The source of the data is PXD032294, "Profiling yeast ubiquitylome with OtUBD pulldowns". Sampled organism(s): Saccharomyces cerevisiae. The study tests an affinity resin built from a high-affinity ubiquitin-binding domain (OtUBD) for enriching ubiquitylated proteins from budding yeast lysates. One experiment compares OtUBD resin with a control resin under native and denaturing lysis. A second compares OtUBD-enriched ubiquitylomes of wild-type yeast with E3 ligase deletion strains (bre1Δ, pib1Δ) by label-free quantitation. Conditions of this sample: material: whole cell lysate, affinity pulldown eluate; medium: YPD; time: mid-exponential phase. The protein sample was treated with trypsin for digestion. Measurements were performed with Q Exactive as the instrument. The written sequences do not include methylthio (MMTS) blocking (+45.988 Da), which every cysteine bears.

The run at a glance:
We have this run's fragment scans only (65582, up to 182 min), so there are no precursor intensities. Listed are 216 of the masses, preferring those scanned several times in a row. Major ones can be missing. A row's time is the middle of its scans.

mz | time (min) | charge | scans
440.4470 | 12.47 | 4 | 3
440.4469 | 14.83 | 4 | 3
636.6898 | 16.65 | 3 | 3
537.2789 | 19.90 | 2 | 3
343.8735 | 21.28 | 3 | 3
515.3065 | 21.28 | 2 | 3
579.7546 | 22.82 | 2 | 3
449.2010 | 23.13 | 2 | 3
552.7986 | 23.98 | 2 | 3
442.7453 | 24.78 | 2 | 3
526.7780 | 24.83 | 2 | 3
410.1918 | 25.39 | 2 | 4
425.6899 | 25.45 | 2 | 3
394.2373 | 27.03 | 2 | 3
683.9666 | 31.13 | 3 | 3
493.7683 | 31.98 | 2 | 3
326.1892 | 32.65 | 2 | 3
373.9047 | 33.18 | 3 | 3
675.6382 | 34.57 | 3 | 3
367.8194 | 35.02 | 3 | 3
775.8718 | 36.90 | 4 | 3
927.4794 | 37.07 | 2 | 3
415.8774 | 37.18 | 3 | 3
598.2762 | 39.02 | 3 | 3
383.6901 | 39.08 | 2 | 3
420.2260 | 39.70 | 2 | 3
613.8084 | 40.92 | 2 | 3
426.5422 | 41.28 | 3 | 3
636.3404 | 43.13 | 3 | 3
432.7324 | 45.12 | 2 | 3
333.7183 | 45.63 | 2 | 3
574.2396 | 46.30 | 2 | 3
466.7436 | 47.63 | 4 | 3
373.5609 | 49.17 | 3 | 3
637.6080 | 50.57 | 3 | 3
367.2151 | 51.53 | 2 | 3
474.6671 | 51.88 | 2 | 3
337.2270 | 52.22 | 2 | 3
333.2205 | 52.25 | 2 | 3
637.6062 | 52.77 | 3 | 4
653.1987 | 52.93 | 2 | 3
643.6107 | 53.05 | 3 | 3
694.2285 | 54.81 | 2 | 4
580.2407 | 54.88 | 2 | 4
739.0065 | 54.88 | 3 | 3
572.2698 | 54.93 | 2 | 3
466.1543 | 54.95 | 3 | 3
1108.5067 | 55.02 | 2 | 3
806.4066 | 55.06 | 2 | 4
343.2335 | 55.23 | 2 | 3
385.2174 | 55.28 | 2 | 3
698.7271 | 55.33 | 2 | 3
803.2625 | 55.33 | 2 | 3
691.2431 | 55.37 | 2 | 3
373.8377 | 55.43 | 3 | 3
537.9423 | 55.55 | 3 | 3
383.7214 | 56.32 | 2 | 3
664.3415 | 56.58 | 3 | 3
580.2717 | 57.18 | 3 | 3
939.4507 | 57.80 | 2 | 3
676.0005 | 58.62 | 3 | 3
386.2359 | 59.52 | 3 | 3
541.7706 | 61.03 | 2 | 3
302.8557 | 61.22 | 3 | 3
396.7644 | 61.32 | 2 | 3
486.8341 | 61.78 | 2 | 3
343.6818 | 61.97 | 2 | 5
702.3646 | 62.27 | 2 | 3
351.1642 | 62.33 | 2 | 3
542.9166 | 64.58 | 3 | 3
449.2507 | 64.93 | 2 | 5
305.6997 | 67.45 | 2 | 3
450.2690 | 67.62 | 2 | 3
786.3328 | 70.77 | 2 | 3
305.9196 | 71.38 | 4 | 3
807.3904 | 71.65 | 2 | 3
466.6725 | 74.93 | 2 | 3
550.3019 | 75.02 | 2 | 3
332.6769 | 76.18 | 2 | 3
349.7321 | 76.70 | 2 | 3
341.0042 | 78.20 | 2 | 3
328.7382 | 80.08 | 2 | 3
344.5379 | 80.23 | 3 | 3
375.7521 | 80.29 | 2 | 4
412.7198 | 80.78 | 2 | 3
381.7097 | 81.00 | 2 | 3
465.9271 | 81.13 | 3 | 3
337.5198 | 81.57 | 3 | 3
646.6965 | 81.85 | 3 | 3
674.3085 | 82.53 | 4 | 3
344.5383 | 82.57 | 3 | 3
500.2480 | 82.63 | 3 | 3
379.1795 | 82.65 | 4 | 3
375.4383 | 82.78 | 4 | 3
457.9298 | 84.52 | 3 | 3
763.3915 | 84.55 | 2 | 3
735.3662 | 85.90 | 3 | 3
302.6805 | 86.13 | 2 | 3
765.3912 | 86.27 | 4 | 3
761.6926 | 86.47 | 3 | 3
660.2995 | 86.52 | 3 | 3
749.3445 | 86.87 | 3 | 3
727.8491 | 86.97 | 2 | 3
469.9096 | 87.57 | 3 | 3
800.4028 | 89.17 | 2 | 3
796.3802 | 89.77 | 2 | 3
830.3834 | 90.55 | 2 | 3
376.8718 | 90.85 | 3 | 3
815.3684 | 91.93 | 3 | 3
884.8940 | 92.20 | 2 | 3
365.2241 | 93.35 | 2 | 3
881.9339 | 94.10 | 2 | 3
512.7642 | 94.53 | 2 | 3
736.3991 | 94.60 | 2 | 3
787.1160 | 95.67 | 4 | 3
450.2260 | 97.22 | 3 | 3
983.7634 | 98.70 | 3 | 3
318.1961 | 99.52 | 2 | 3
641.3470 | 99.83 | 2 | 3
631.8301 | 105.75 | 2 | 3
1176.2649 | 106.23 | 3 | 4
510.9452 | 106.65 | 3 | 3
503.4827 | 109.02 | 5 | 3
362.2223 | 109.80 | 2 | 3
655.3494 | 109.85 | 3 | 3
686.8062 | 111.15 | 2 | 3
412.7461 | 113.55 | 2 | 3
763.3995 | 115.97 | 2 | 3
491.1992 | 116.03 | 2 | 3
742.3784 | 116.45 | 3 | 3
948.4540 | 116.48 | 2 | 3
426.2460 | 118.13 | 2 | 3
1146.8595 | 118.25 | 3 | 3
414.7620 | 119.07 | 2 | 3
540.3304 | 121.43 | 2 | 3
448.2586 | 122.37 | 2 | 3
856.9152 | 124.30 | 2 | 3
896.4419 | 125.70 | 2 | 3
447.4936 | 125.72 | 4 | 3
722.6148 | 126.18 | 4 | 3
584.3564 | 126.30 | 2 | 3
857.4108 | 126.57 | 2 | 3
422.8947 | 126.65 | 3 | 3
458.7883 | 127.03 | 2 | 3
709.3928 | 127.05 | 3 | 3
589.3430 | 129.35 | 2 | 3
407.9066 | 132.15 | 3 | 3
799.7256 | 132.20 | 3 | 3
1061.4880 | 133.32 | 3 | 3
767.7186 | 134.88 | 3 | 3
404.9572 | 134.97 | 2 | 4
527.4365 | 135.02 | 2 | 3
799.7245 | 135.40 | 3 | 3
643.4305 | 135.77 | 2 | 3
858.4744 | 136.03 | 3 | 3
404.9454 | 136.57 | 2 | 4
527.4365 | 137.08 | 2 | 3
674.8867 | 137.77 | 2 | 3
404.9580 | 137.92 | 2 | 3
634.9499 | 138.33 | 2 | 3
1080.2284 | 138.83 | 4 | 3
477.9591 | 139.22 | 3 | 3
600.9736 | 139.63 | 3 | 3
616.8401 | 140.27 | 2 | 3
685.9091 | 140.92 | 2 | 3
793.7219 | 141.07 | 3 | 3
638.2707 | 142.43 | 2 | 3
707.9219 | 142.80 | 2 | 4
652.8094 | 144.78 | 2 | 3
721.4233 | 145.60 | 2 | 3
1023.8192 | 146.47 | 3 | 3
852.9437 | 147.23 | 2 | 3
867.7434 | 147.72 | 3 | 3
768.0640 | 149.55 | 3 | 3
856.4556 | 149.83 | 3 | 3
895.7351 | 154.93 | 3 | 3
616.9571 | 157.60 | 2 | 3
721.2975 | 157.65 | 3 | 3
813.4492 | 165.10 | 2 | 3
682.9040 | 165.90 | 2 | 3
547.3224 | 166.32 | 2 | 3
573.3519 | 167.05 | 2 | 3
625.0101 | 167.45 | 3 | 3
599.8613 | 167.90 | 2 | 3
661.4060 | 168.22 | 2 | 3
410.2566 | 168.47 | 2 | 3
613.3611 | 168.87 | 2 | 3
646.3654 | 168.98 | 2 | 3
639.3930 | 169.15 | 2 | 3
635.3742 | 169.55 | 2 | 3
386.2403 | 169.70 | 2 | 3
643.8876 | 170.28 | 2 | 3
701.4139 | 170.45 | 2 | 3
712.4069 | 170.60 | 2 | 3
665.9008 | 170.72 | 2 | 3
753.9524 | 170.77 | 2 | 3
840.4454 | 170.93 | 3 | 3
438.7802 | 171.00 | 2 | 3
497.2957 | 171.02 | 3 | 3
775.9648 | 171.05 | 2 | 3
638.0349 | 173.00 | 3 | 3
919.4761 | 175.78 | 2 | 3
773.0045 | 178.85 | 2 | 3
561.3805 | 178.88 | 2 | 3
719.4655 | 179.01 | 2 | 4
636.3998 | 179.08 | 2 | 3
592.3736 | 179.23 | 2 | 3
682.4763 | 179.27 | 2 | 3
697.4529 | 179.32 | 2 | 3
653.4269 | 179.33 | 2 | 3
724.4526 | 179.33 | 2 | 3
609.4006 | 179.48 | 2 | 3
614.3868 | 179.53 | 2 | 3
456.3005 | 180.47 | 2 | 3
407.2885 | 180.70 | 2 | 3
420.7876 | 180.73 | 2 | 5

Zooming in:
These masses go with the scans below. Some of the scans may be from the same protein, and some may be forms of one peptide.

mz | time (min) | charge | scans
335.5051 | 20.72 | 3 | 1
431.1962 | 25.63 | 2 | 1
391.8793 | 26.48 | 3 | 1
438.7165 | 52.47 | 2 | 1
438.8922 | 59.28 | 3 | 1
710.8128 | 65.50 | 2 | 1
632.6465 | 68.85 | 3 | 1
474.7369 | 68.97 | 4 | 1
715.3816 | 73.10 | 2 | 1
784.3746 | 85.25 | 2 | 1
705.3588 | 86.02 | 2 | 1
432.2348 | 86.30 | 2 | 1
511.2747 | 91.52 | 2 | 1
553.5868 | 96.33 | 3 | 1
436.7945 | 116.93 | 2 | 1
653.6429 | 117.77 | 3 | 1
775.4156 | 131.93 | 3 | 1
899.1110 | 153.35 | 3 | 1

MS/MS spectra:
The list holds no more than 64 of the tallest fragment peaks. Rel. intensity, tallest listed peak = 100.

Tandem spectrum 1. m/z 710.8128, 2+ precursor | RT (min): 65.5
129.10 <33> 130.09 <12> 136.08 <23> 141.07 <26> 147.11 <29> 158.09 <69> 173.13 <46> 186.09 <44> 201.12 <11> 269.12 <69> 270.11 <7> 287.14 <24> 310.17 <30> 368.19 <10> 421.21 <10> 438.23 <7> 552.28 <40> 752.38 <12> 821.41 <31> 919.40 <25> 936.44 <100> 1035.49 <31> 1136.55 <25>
Best match: no confident match

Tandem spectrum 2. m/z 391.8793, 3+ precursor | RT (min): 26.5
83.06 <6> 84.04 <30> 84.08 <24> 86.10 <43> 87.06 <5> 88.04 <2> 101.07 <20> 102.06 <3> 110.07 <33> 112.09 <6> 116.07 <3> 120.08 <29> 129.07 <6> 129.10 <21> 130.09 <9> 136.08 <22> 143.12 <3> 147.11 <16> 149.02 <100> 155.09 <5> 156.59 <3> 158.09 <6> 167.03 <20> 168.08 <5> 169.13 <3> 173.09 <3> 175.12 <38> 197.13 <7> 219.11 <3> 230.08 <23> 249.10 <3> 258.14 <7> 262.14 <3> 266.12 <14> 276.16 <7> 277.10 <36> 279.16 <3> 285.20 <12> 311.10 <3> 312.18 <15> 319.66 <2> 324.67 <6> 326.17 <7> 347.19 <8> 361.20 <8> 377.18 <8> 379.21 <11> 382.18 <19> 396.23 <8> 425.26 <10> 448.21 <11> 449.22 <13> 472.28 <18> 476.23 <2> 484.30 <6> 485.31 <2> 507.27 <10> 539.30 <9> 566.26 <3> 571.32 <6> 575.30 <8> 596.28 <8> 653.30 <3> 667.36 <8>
Best match: HQLQQNLHR
Match confidence: 99%
Source protein: High-affinity potassium transport protein (TRK1, P12685)
Fragment annotation:
imm. L/I: 86.10
y1: 175.12
imm. H: 110.07
imm. Q-NH3: 84.04
imm. Q: 101.07
y2: 312.18
b2: 266.12
b3: 379.21
b4: 507.27
y3: 425.26
y4: 539.30
b3-H2O: 361.20
y5: 667.36
imm. R-NH3: 112.09
y1-NH3: 158.09
imm. N: 87.06
b2-NH3: 249.10
y2(2+): 156.59

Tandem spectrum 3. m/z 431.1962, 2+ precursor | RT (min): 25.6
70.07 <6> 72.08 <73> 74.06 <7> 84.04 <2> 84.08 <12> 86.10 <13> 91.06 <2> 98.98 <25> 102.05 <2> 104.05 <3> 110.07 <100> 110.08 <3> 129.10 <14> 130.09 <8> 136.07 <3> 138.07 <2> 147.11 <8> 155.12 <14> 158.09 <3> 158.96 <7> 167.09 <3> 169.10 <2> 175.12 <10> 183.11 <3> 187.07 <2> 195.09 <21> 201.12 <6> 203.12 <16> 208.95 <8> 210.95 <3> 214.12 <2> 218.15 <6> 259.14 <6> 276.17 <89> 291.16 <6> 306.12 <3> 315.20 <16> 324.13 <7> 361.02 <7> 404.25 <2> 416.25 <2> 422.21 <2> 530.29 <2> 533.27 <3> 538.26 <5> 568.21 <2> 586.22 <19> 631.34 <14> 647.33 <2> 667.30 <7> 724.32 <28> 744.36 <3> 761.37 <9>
Best match: HGEFDTR
Match confidence: 99%
Source protein: Elongator complex protein 1 (IKI3, Q06706)
Fragment annotation:
imm. H: 110.07
y2: 276.17
y6: 724.32
b2: 195.09
b5: 586.22
y1: 175.12
b3: 324.13
imm. T: 74.06
y5: 667.30
y2-NH3: 259.14
y4: 538.26
b3-H2O: 306.12
y1-NH3: 158.09
a2: 167.09
imm. E-H2O: 84.04
b5-H2O: 568.21
int(GE): 187.07
imm. E: 102.05
Likely also present: VNENIGSK (2+, m/z 430.73): y1 147.11, b2 214.12, y3 291.16, y4 404.25, y6 647.33, y7 761.37

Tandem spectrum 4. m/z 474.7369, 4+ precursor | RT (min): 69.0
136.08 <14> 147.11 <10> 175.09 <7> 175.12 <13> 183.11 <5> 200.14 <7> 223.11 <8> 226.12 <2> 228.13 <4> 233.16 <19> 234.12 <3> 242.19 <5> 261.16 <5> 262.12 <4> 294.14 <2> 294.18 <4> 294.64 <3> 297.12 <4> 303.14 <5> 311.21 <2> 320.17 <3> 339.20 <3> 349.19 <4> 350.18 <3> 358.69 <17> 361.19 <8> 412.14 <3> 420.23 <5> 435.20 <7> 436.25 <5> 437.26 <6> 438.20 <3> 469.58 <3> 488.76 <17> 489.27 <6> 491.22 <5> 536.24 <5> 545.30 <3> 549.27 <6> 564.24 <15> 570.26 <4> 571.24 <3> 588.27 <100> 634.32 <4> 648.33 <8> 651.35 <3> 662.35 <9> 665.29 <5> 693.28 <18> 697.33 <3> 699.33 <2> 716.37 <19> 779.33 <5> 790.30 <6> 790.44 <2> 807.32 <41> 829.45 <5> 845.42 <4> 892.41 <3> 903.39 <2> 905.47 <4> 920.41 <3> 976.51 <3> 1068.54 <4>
Best match: YRDEENIFIKPSNDR
Match confidence: 99%
Source protein: Actin-related protein 2/3 complex subunit 2 (ARC35, P53731)
Fragment annotation:
y5: 588.27
b6: 807.32
y6: 716.37
int(IF-CO): 233.16
b5: 693.28
y8(2+): 488.76
y6(2+): 358.69
b4: 564.24
imm. Y: 136.08
y1: 175.12
int(NI-CO): 200.14
b3: 435.20
b6-NH3: 790.30
int(IF): 261.16
b2-NH3: 303.14
a4: 536.24
a5: 665.29
y7: 829.45
int(IK): 242.19
y4: 491.22
a6: 779.33
int(NI): 228.13
y5-H2O: 570.26
y5-NH3: 571.24
b2: 320.17
y5(2+): 294.64
y9(2+): 545.30
a7: 892.41
y6-NH3(2+): 350.18
b7: 920.41
y8: 976.51
b7-NH3: 903.39

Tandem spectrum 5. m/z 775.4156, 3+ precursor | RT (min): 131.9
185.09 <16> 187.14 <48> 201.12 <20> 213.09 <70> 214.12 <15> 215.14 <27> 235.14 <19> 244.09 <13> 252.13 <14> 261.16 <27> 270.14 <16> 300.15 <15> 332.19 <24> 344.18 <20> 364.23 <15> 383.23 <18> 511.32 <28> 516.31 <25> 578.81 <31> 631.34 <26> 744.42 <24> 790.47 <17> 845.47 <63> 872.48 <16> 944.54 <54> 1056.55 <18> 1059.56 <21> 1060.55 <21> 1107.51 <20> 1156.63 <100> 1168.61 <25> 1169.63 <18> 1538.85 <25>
Best match: VNSDELKPTALPDVTLDAIANK
Match confidence: 99%
Source protein: Vacuolar protein sorting-associated protein 72 (VPS72, Q03388)
Fragment annotation:
y11: 1156.63
int(PD): 213.09
y8: 845.47
y9: 944.54
int(TL-CO): 187.14
y11(2+): 578.81
int(TL): 215.14
y2: 261.16
y6: 631.34
y15: 1538.85
y5: 516.31
b11: 1168.61
y3: 332.19
y7: 744.42
y10: 1059.56
int(VT): 201.12
int(PTAL): 383.23
int(PD-CO): 185.09
int(PTA): 270.14
int(LDA): 300.15
b2: 214.12
int(PTA-H2O): 252.13

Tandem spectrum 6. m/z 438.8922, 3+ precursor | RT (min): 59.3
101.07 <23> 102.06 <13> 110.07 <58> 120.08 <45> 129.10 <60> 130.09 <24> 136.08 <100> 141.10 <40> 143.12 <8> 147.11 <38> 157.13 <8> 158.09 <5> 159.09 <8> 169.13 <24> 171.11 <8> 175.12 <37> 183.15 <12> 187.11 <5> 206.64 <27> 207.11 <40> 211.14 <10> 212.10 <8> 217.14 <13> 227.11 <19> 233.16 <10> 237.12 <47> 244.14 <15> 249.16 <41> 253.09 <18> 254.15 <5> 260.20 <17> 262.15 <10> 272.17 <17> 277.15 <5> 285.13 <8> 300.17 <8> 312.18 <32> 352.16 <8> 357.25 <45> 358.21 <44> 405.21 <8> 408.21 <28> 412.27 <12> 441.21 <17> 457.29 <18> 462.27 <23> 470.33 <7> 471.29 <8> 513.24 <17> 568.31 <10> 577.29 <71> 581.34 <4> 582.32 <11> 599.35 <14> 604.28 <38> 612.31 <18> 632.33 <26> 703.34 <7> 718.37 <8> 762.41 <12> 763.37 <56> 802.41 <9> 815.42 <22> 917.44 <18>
Best match: LFHDVVYEHR
Match confidence: 99%
Source protein: RHO1 GDP-GTP exchange protein 2 (ROM2, P51862)
Fragment annotation:
imm. Y: 136.08
imm. H: 110.07
imm. F: 120.08
y4: 604.28
y1: 175.12
y2: 312.18
b5: 612.31
y7: 917.44
b4: 513.24
y3: 441.21
imm. E: 102.06
a2: 233.16
y6: 802.41
y3-H2O(2+): 212.10
y5: 703.34
y1-NH3: 158.09

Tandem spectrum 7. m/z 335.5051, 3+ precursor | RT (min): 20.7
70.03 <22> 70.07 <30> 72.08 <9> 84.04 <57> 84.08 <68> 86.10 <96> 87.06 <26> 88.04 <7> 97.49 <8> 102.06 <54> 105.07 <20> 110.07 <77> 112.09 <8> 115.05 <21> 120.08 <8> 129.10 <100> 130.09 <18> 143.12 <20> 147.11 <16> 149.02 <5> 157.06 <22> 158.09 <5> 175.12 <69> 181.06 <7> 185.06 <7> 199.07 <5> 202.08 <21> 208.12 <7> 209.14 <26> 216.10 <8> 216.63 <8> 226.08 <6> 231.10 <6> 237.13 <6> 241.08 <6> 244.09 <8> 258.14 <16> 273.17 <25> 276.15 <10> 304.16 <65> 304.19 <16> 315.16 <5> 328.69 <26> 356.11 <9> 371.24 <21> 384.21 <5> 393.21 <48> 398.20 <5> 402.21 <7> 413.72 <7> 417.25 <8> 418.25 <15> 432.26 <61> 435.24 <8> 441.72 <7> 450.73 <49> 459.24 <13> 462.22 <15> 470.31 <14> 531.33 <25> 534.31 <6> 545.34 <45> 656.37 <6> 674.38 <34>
Best match: SNEELKER
Match confidence: 99%
Source protein: Tryptophan permease (TAT2, P38967)
Fragment annotation:
imm. L/I: 86.10
y1: 175.12
imm. K-NH3: 84.08
y2: 304.16
y3: 432.26
imm. E-H2O: 84.04
imm. E: 102.06
y7-NH3(2+): 450.73
y6-H2O(2+): 393.21
y4: 545.34
y5: 674.38
y5-H2O(2+): 328.69
imm. N: 87.06
y4(2+): 273.17
b2: 202.08
int(KE): 258.14
y7(2+): 459.24
y3(2+): 216.63
imm. R-NH3: 112.09
int(NE): 244.09
int(NE-CO): 216.10
y6(2+): 402.21
y3-NH3(2+): 208.12
b2-NH3: 185.06
y5-H2O: 656.37
int(NE-H2O): 226.08
y1-NH3: 158.09

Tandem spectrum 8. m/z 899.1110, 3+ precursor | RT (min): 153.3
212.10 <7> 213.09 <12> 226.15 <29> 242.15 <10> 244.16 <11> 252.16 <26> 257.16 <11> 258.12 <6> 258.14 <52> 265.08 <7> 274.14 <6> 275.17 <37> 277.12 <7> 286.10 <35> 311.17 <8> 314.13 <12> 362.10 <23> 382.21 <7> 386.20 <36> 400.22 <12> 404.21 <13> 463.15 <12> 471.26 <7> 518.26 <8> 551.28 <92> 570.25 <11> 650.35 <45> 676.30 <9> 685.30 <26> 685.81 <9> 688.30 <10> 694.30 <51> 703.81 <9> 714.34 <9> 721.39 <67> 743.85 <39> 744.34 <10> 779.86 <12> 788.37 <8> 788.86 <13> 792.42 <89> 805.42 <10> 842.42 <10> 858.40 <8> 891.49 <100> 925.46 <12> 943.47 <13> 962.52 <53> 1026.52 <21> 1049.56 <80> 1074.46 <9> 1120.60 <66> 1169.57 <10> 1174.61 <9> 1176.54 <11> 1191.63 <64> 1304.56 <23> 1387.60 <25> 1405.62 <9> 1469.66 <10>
Best match: unassigned

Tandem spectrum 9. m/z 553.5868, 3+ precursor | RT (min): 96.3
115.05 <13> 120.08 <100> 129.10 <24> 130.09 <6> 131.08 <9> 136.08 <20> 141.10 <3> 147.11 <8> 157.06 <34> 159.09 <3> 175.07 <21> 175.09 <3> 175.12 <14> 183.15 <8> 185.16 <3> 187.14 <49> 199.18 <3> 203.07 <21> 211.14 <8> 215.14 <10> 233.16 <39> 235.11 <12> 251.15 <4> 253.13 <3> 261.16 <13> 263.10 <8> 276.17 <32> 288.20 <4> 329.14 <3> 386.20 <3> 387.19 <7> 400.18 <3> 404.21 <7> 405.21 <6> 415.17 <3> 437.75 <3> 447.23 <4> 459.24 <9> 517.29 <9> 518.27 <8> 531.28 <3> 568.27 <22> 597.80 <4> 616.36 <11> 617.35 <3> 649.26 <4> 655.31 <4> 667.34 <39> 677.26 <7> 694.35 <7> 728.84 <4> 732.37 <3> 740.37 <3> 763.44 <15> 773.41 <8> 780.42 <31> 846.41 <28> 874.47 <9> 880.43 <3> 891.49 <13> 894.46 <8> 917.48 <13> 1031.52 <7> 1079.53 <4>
Best match: SDFDYNHLVYETR
Match confidence: 99%
Source protein: Elongator complex protein 1 (IKI3, Q06706)
Fragment annotation:
imm. F: 120.08
y5: 667.34
y2: 276.17
y6: 780.42
y4: 568.27
b2: 203.07
a2: 175.07
imm. Y: 136.08
y1: 175.12
y7: 917.48
int(DF-CO): 235.11
y7(2+): 459.24
int(DF): 263.10
y8: 1031.52
y3: 405.21
y10(2+): 655.31
int(HL): 251.15
y11(2+): 728.84
y9(2+): 597.80
int(YNH): 415.17

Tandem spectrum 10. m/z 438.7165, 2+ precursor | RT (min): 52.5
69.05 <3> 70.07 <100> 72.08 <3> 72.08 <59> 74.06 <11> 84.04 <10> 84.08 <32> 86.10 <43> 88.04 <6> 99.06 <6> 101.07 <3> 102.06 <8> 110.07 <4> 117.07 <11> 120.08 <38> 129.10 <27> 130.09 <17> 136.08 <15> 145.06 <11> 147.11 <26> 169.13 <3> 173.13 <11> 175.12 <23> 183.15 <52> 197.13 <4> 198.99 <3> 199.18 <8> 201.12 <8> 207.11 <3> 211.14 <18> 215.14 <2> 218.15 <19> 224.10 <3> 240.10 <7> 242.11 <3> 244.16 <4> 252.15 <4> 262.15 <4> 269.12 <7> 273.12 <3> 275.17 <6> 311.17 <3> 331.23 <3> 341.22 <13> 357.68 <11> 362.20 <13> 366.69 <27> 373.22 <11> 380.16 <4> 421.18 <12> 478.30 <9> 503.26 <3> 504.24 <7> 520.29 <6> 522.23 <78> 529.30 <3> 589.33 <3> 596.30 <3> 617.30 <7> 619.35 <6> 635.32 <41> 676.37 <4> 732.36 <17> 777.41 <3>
Best match: GSPLTMDR
Match confidence: 99%
Source protein: Actin-related protein 2/3 complex subunit 2 (ARC35, P53731)
Fragment annotation:
imm. P: 70.07
y4: 522.23
int(PL-CO): 183.15
imm. L/I: 86.10
y5: 635.32
y6(2+): 366.69
y1: 175.12
int(PL): 211.14
y6: 732.36
y3: 421.18
b2: 145.06
y6-H2O(2+): 357.68
a2: 117.07
imm. T: 74.06
y5-H2O: 617.30
imm. D: 88.04
int(LT-H2O): 197.13
b3: 242.11
y2-NH3: 273.12
b3-H2O: 224.10
int(LT): 215.14
Likely also present: EQVFPTR (2+, m/z 438.73): y3 373.22, b4 504.24, y4 520.29, y5 619.35

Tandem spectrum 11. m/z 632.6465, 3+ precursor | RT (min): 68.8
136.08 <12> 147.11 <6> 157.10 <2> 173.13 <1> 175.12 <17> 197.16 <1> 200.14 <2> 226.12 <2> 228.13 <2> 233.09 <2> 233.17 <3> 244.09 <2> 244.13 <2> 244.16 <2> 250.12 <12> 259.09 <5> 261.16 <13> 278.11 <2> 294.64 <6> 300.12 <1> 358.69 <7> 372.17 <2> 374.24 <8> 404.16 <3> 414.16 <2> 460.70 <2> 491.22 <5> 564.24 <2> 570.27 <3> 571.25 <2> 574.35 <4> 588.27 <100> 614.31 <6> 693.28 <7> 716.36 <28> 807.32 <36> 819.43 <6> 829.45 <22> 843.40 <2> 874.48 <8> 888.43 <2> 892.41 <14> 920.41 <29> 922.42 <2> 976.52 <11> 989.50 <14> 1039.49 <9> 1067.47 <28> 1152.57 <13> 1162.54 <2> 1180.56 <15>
Same neutral mass as scan 4, at another charge and at about the same time. Recurring here: that scan's y1, y4, y5, y5(2+), y6, y6(2+), y7 and y8.
Best match: YRDEENIFIKPSNDR
Match confidence: 99%
Source protein: Actin-related protein 2/3 complex subunit 2 (ARC35, P53731)
Fragment annotation:
y5: 588.27
b6: 807.32
b7: 920.41
y6: 716.36
b8: 1067.47
y7: 829.45
y1: 175.12
b9: 1180.56
a7: 892.41
a9: 1152.57
imm. Y: 136.08
y8: 976.52
a8: 1039.49
y6(2+): 358.69
b5: 693.28
y5(2+): 294.64
y4: 491.22
int(EE): 259.09
b6(2+): 404.16
y5-H2O: 570.27
b7(2+): 460.70
b9-H2O: 1162.54
int(NI): 228.13
int(PSND): 414.16
int(NI-CO): 200.14
b4: 564.24
int(EN): 244.09
y5-NH3: 571.25

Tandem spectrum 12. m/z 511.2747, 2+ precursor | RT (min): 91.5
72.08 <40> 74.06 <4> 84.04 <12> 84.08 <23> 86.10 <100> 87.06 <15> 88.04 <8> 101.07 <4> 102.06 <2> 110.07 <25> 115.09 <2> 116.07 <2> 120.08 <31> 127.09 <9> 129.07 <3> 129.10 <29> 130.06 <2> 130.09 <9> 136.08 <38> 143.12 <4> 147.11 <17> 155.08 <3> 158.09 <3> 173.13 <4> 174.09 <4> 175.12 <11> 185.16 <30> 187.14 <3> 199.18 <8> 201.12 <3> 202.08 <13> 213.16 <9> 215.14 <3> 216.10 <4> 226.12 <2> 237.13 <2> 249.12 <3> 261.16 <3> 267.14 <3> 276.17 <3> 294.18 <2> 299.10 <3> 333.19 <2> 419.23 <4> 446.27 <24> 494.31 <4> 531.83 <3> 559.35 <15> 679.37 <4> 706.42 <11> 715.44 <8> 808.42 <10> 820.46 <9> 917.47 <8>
Best match: NSNFLGLTR
Match confidence: 99%
Source protein: High-affinity potassium transport protein (TRK1, P12685)
Fragment annotation:
imm. L/I: 86.10
imm. F: 120.08
y4: 446.27
y5: 559.35
a1: 87.06
b2: 202.08
y6: 706.42
y1: 175.12
y7: 820.46
imm. T: 74.06
a2: 174.09
y2: 276.17
b3-NH3: 299.10
y1-NH3: 158.09

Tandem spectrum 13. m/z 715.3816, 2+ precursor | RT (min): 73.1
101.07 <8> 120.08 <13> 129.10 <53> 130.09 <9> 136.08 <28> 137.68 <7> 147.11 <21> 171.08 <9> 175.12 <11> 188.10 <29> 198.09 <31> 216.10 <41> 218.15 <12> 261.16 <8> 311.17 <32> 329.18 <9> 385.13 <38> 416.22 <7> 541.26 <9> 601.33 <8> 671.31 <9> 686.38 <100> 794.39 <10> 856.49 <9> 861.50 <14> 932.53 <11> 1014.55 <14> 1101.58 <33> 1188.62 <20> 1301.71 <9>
Best match: NTISGTGIPTGGINK
Match confidence: 90%
Source protein: Kinetochore protein NDC80 (NDC80, P40460)
Fragment annotation:
y7: 686.38
y1-H2O: 129.10
b2: 216.10
y12: 1101.58
b3-H2O: 311.17
b2-H2O: 198.09
a2: 188.10
y1: 147.11
y11: 1014.55
y9: 856.49
y1-NH3: 130.09
b3: 329.18
y2: 261.16

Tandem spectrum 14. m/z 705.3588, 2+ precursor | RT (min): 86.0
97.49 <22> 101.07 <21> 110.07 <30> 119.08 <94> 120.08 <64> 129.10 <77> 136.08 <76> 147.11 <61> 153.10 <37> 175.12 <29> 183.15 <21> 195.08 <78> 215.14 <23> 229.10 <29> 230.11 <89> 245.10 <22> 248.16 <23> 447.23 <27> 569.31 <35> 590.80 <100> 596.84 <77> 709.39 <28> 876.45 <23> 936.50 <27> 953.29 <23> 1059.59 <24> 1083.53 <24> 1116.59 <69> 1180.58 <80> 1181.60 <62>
Best match: TQPM(ox)NLTNFVTK
Match confidence: 99%
Source protein: F-box protein DAS1 (DAS1, P47005)
Fragment annotation:
y10(2+): 590.80
b2: 230.11
y10: 1180.58
y1-H2O: 129.10
y10-CH4SO: 1116.59
imm. F: 120.08
y1: 147.11
y6: 709.39
y8: 936.50
y9: 1083.53
y2: 248.16
imm. Q: 101.07

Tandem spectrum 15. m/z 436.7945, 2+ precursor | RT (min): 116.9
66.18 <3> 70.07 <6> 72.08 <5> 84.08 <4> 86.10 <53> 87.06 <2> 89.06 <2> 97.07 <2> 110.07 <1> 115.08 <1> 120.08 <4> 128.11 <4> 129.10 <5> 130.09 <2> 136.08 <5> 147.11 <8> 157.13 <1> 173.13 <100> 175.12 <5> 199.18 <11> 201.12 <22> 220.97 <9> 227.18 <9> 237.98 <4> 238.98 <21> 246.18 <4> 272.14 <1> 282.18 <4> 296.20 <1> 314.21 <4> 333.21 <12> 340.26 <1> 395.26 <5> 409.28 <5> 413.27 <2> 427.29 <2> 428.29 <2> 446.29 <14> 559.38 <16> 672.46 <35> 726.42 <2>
Best match: SILLLSVK
Match confidence: 99%
Source protein: Actin-related protein 2/3 complex subunit 2 (ARC35, P53731)
Fragment annotation:
a2: 173.13
imm. L/I: 86.10
y6: 672.46
b2: 201.12
y5: 559.38
y4: 446.29
y3: 333.21
int(IL-CO): 199.18
int(IL): 227.18
y1: 147.11
b4-H2O: 409.28
imm. V: 72.08
y1-H2O: 129.10
y2: 246.18
b3: 314.21
imm. K-NH3: 84.08
y4-H2O: 428.29
b4: 427.29
y1-NH3: 130.09
int(LLSV): 413.27
b3-H2O: 296.20
int(ILL): 340.26

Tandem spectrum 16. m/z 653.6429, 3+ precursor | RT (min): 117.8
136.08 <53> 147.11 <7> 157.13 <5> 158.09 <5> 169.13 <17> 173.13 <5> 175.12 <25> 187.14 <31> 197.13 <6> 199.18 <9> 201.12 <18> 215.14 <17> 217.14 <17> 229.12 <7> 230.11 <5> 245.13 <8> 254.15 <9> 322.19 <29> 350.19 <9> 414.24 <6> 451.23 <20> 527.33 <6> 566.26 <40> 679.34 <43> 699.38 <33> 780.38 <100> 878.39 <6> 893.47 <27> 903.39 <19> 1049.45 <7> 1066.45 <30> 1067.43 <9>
Best match: LMDKNEDGYITLDEFR
Match confidence: 99%
Source protein: Calcium-binding protein NCS-1 (FRQ1, Q06389)
Fragment annotation:
y6: 780.38
imm. Y: 136.08
y5: 679.34
y4: 566.26
int(IT-CO): 187.14
b9: 1066.45
y2: 322.19
y7: 893.47
y1: 175.12
y3: 451.23
b8: 903.39
int(LD-CO): 201.12
int(IT): 215.14
a2: 217.14
b2: 245.13
int(LD): 229.12
int(IT-H2O): 197.13
y1-NH3: 158.09

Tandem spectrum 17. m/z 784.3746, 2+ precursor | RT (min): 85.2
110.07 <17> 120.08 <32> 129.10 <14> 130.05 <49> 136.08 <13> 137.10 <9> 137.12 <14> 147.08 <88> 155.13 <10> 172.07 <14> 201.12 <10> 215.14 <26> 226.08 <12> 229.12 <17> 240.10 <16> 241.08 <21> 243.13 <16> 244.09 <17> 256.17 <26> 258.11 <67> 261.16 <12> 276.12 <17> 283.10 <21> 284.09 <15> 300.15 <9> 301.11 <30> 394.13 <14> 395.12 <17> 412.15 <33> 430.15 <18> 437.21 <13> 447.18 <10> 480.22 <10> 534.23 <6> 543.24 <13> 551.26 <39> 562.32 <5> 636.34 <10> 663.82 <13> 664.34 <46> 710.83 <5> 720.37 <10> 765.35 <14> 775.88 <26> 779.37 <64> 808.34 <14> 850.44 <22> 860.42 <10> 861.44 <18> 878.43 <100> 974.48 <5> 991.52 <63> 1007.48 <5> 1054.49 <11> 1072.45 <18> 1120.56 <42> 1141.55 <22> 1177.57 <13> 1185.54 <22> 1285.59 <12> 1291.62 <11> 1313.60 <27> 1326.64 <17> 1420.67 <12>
Best match: unidentified

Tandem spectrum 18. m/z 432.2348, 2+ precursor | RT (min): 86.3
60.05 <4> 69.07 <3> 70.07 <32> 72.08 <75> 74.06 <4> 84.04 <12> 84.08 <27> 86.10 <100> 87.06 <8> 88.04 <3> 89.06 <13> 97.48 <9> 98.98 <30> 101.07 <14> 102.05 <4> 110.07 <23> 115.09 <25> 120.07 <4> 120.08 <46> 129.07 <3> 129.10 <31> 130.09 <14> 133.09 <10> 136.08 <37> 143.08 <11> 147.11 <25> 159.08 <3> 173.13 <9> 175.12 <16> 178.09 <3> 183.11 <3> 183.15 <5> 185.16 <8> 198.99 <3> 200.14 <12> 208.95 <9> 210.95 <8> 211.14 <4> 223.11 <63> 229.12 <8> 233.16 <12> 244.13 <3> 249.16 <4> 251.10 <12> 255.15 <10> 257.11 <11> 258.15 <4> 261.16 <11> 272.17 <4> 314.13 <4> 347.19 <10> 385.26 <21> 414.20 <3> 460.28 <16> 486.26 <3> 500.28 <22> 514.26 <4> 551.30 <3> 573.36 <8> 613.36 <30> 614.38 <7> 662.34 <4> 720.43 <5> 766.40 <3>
Best match: SYLDLPR
Match confidence: 99%
Source protein: Endoplasmic oxidoreductin-1 (ERO1, Q03103)
Fragment annotation:
imm. L/I: 86.10
a2: 223.11
imm. Y: 136.08
imm. P: 70.07
y5: 613.36
y4: 500.28
y3: 385.26
y1: 175.12
b2: 251.10
y2-NH3: 255.15
y2: 272.17
a1: 60.05
imm. D: 88.04

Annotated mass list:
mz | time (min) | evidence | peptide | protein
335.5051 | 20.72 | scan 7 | SNEELKER | TAT2
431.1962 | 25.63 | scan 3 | HGEFDTR | IKI3
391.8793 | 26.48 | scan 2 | HQLQQNLHR | TRK1
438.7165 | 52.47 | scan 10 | GSPLTMDR | ARC35
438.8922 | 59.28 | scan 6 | LFHDVVYEHR | ROM2
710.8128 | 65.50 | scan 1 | no label | -
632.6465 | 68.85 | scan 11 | YRDEENIFIKPSNDR | ARC35
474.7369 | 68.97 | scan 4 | YRDEENIFIKPSNDR | ARC35
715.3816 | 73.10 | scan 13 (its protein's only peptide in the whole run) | NTISGTGIPTGGINK | NDC80 (rests on one peptide)
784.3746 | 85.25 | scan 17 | no label | -
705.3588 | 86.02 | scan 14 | TQPM(ox)NLTNFVTK | DAS1
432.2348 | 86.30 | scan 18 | SYLDLPR | ERO1
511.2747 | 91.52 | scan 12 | NSNFLGLTR | TRK1
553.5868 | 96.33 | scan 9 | SDFDYNHLVYETR | IKI3
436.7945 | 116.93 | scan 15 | SILLLSVK | ARC35
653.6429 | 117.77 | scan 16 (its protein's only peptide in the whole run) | LMDKNEDGYITLDEFR | FRQ1 (rests on one peptide)
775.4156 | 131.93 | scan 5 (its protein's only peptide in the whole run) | VNSDELKPTALPDVTLDAIANK | VPS72 (rests on one peptide)
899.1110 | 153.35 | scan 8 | no label | -

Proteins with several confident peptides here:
- Scans 2 and 12: 2 peptides of High-affinity potassium transport protein (TRK1, P12685). These scans cover residues 562-570 and 750-758 of its 1235 residues.
- Scans 3 and 9: 2 peptides of Elongator complex protein 1 (IKI3, Q06706). These scans cover residues 344-350 and 581-593 of its 1349 residues.
- Scans 4, 10, 11 and 15: 3 peptides of Actin-related protein 2/3 complex subunit 2 (ARC35, P53731). These scans cover residues 25-32, 52-59 and 172-186 of its 342 residues.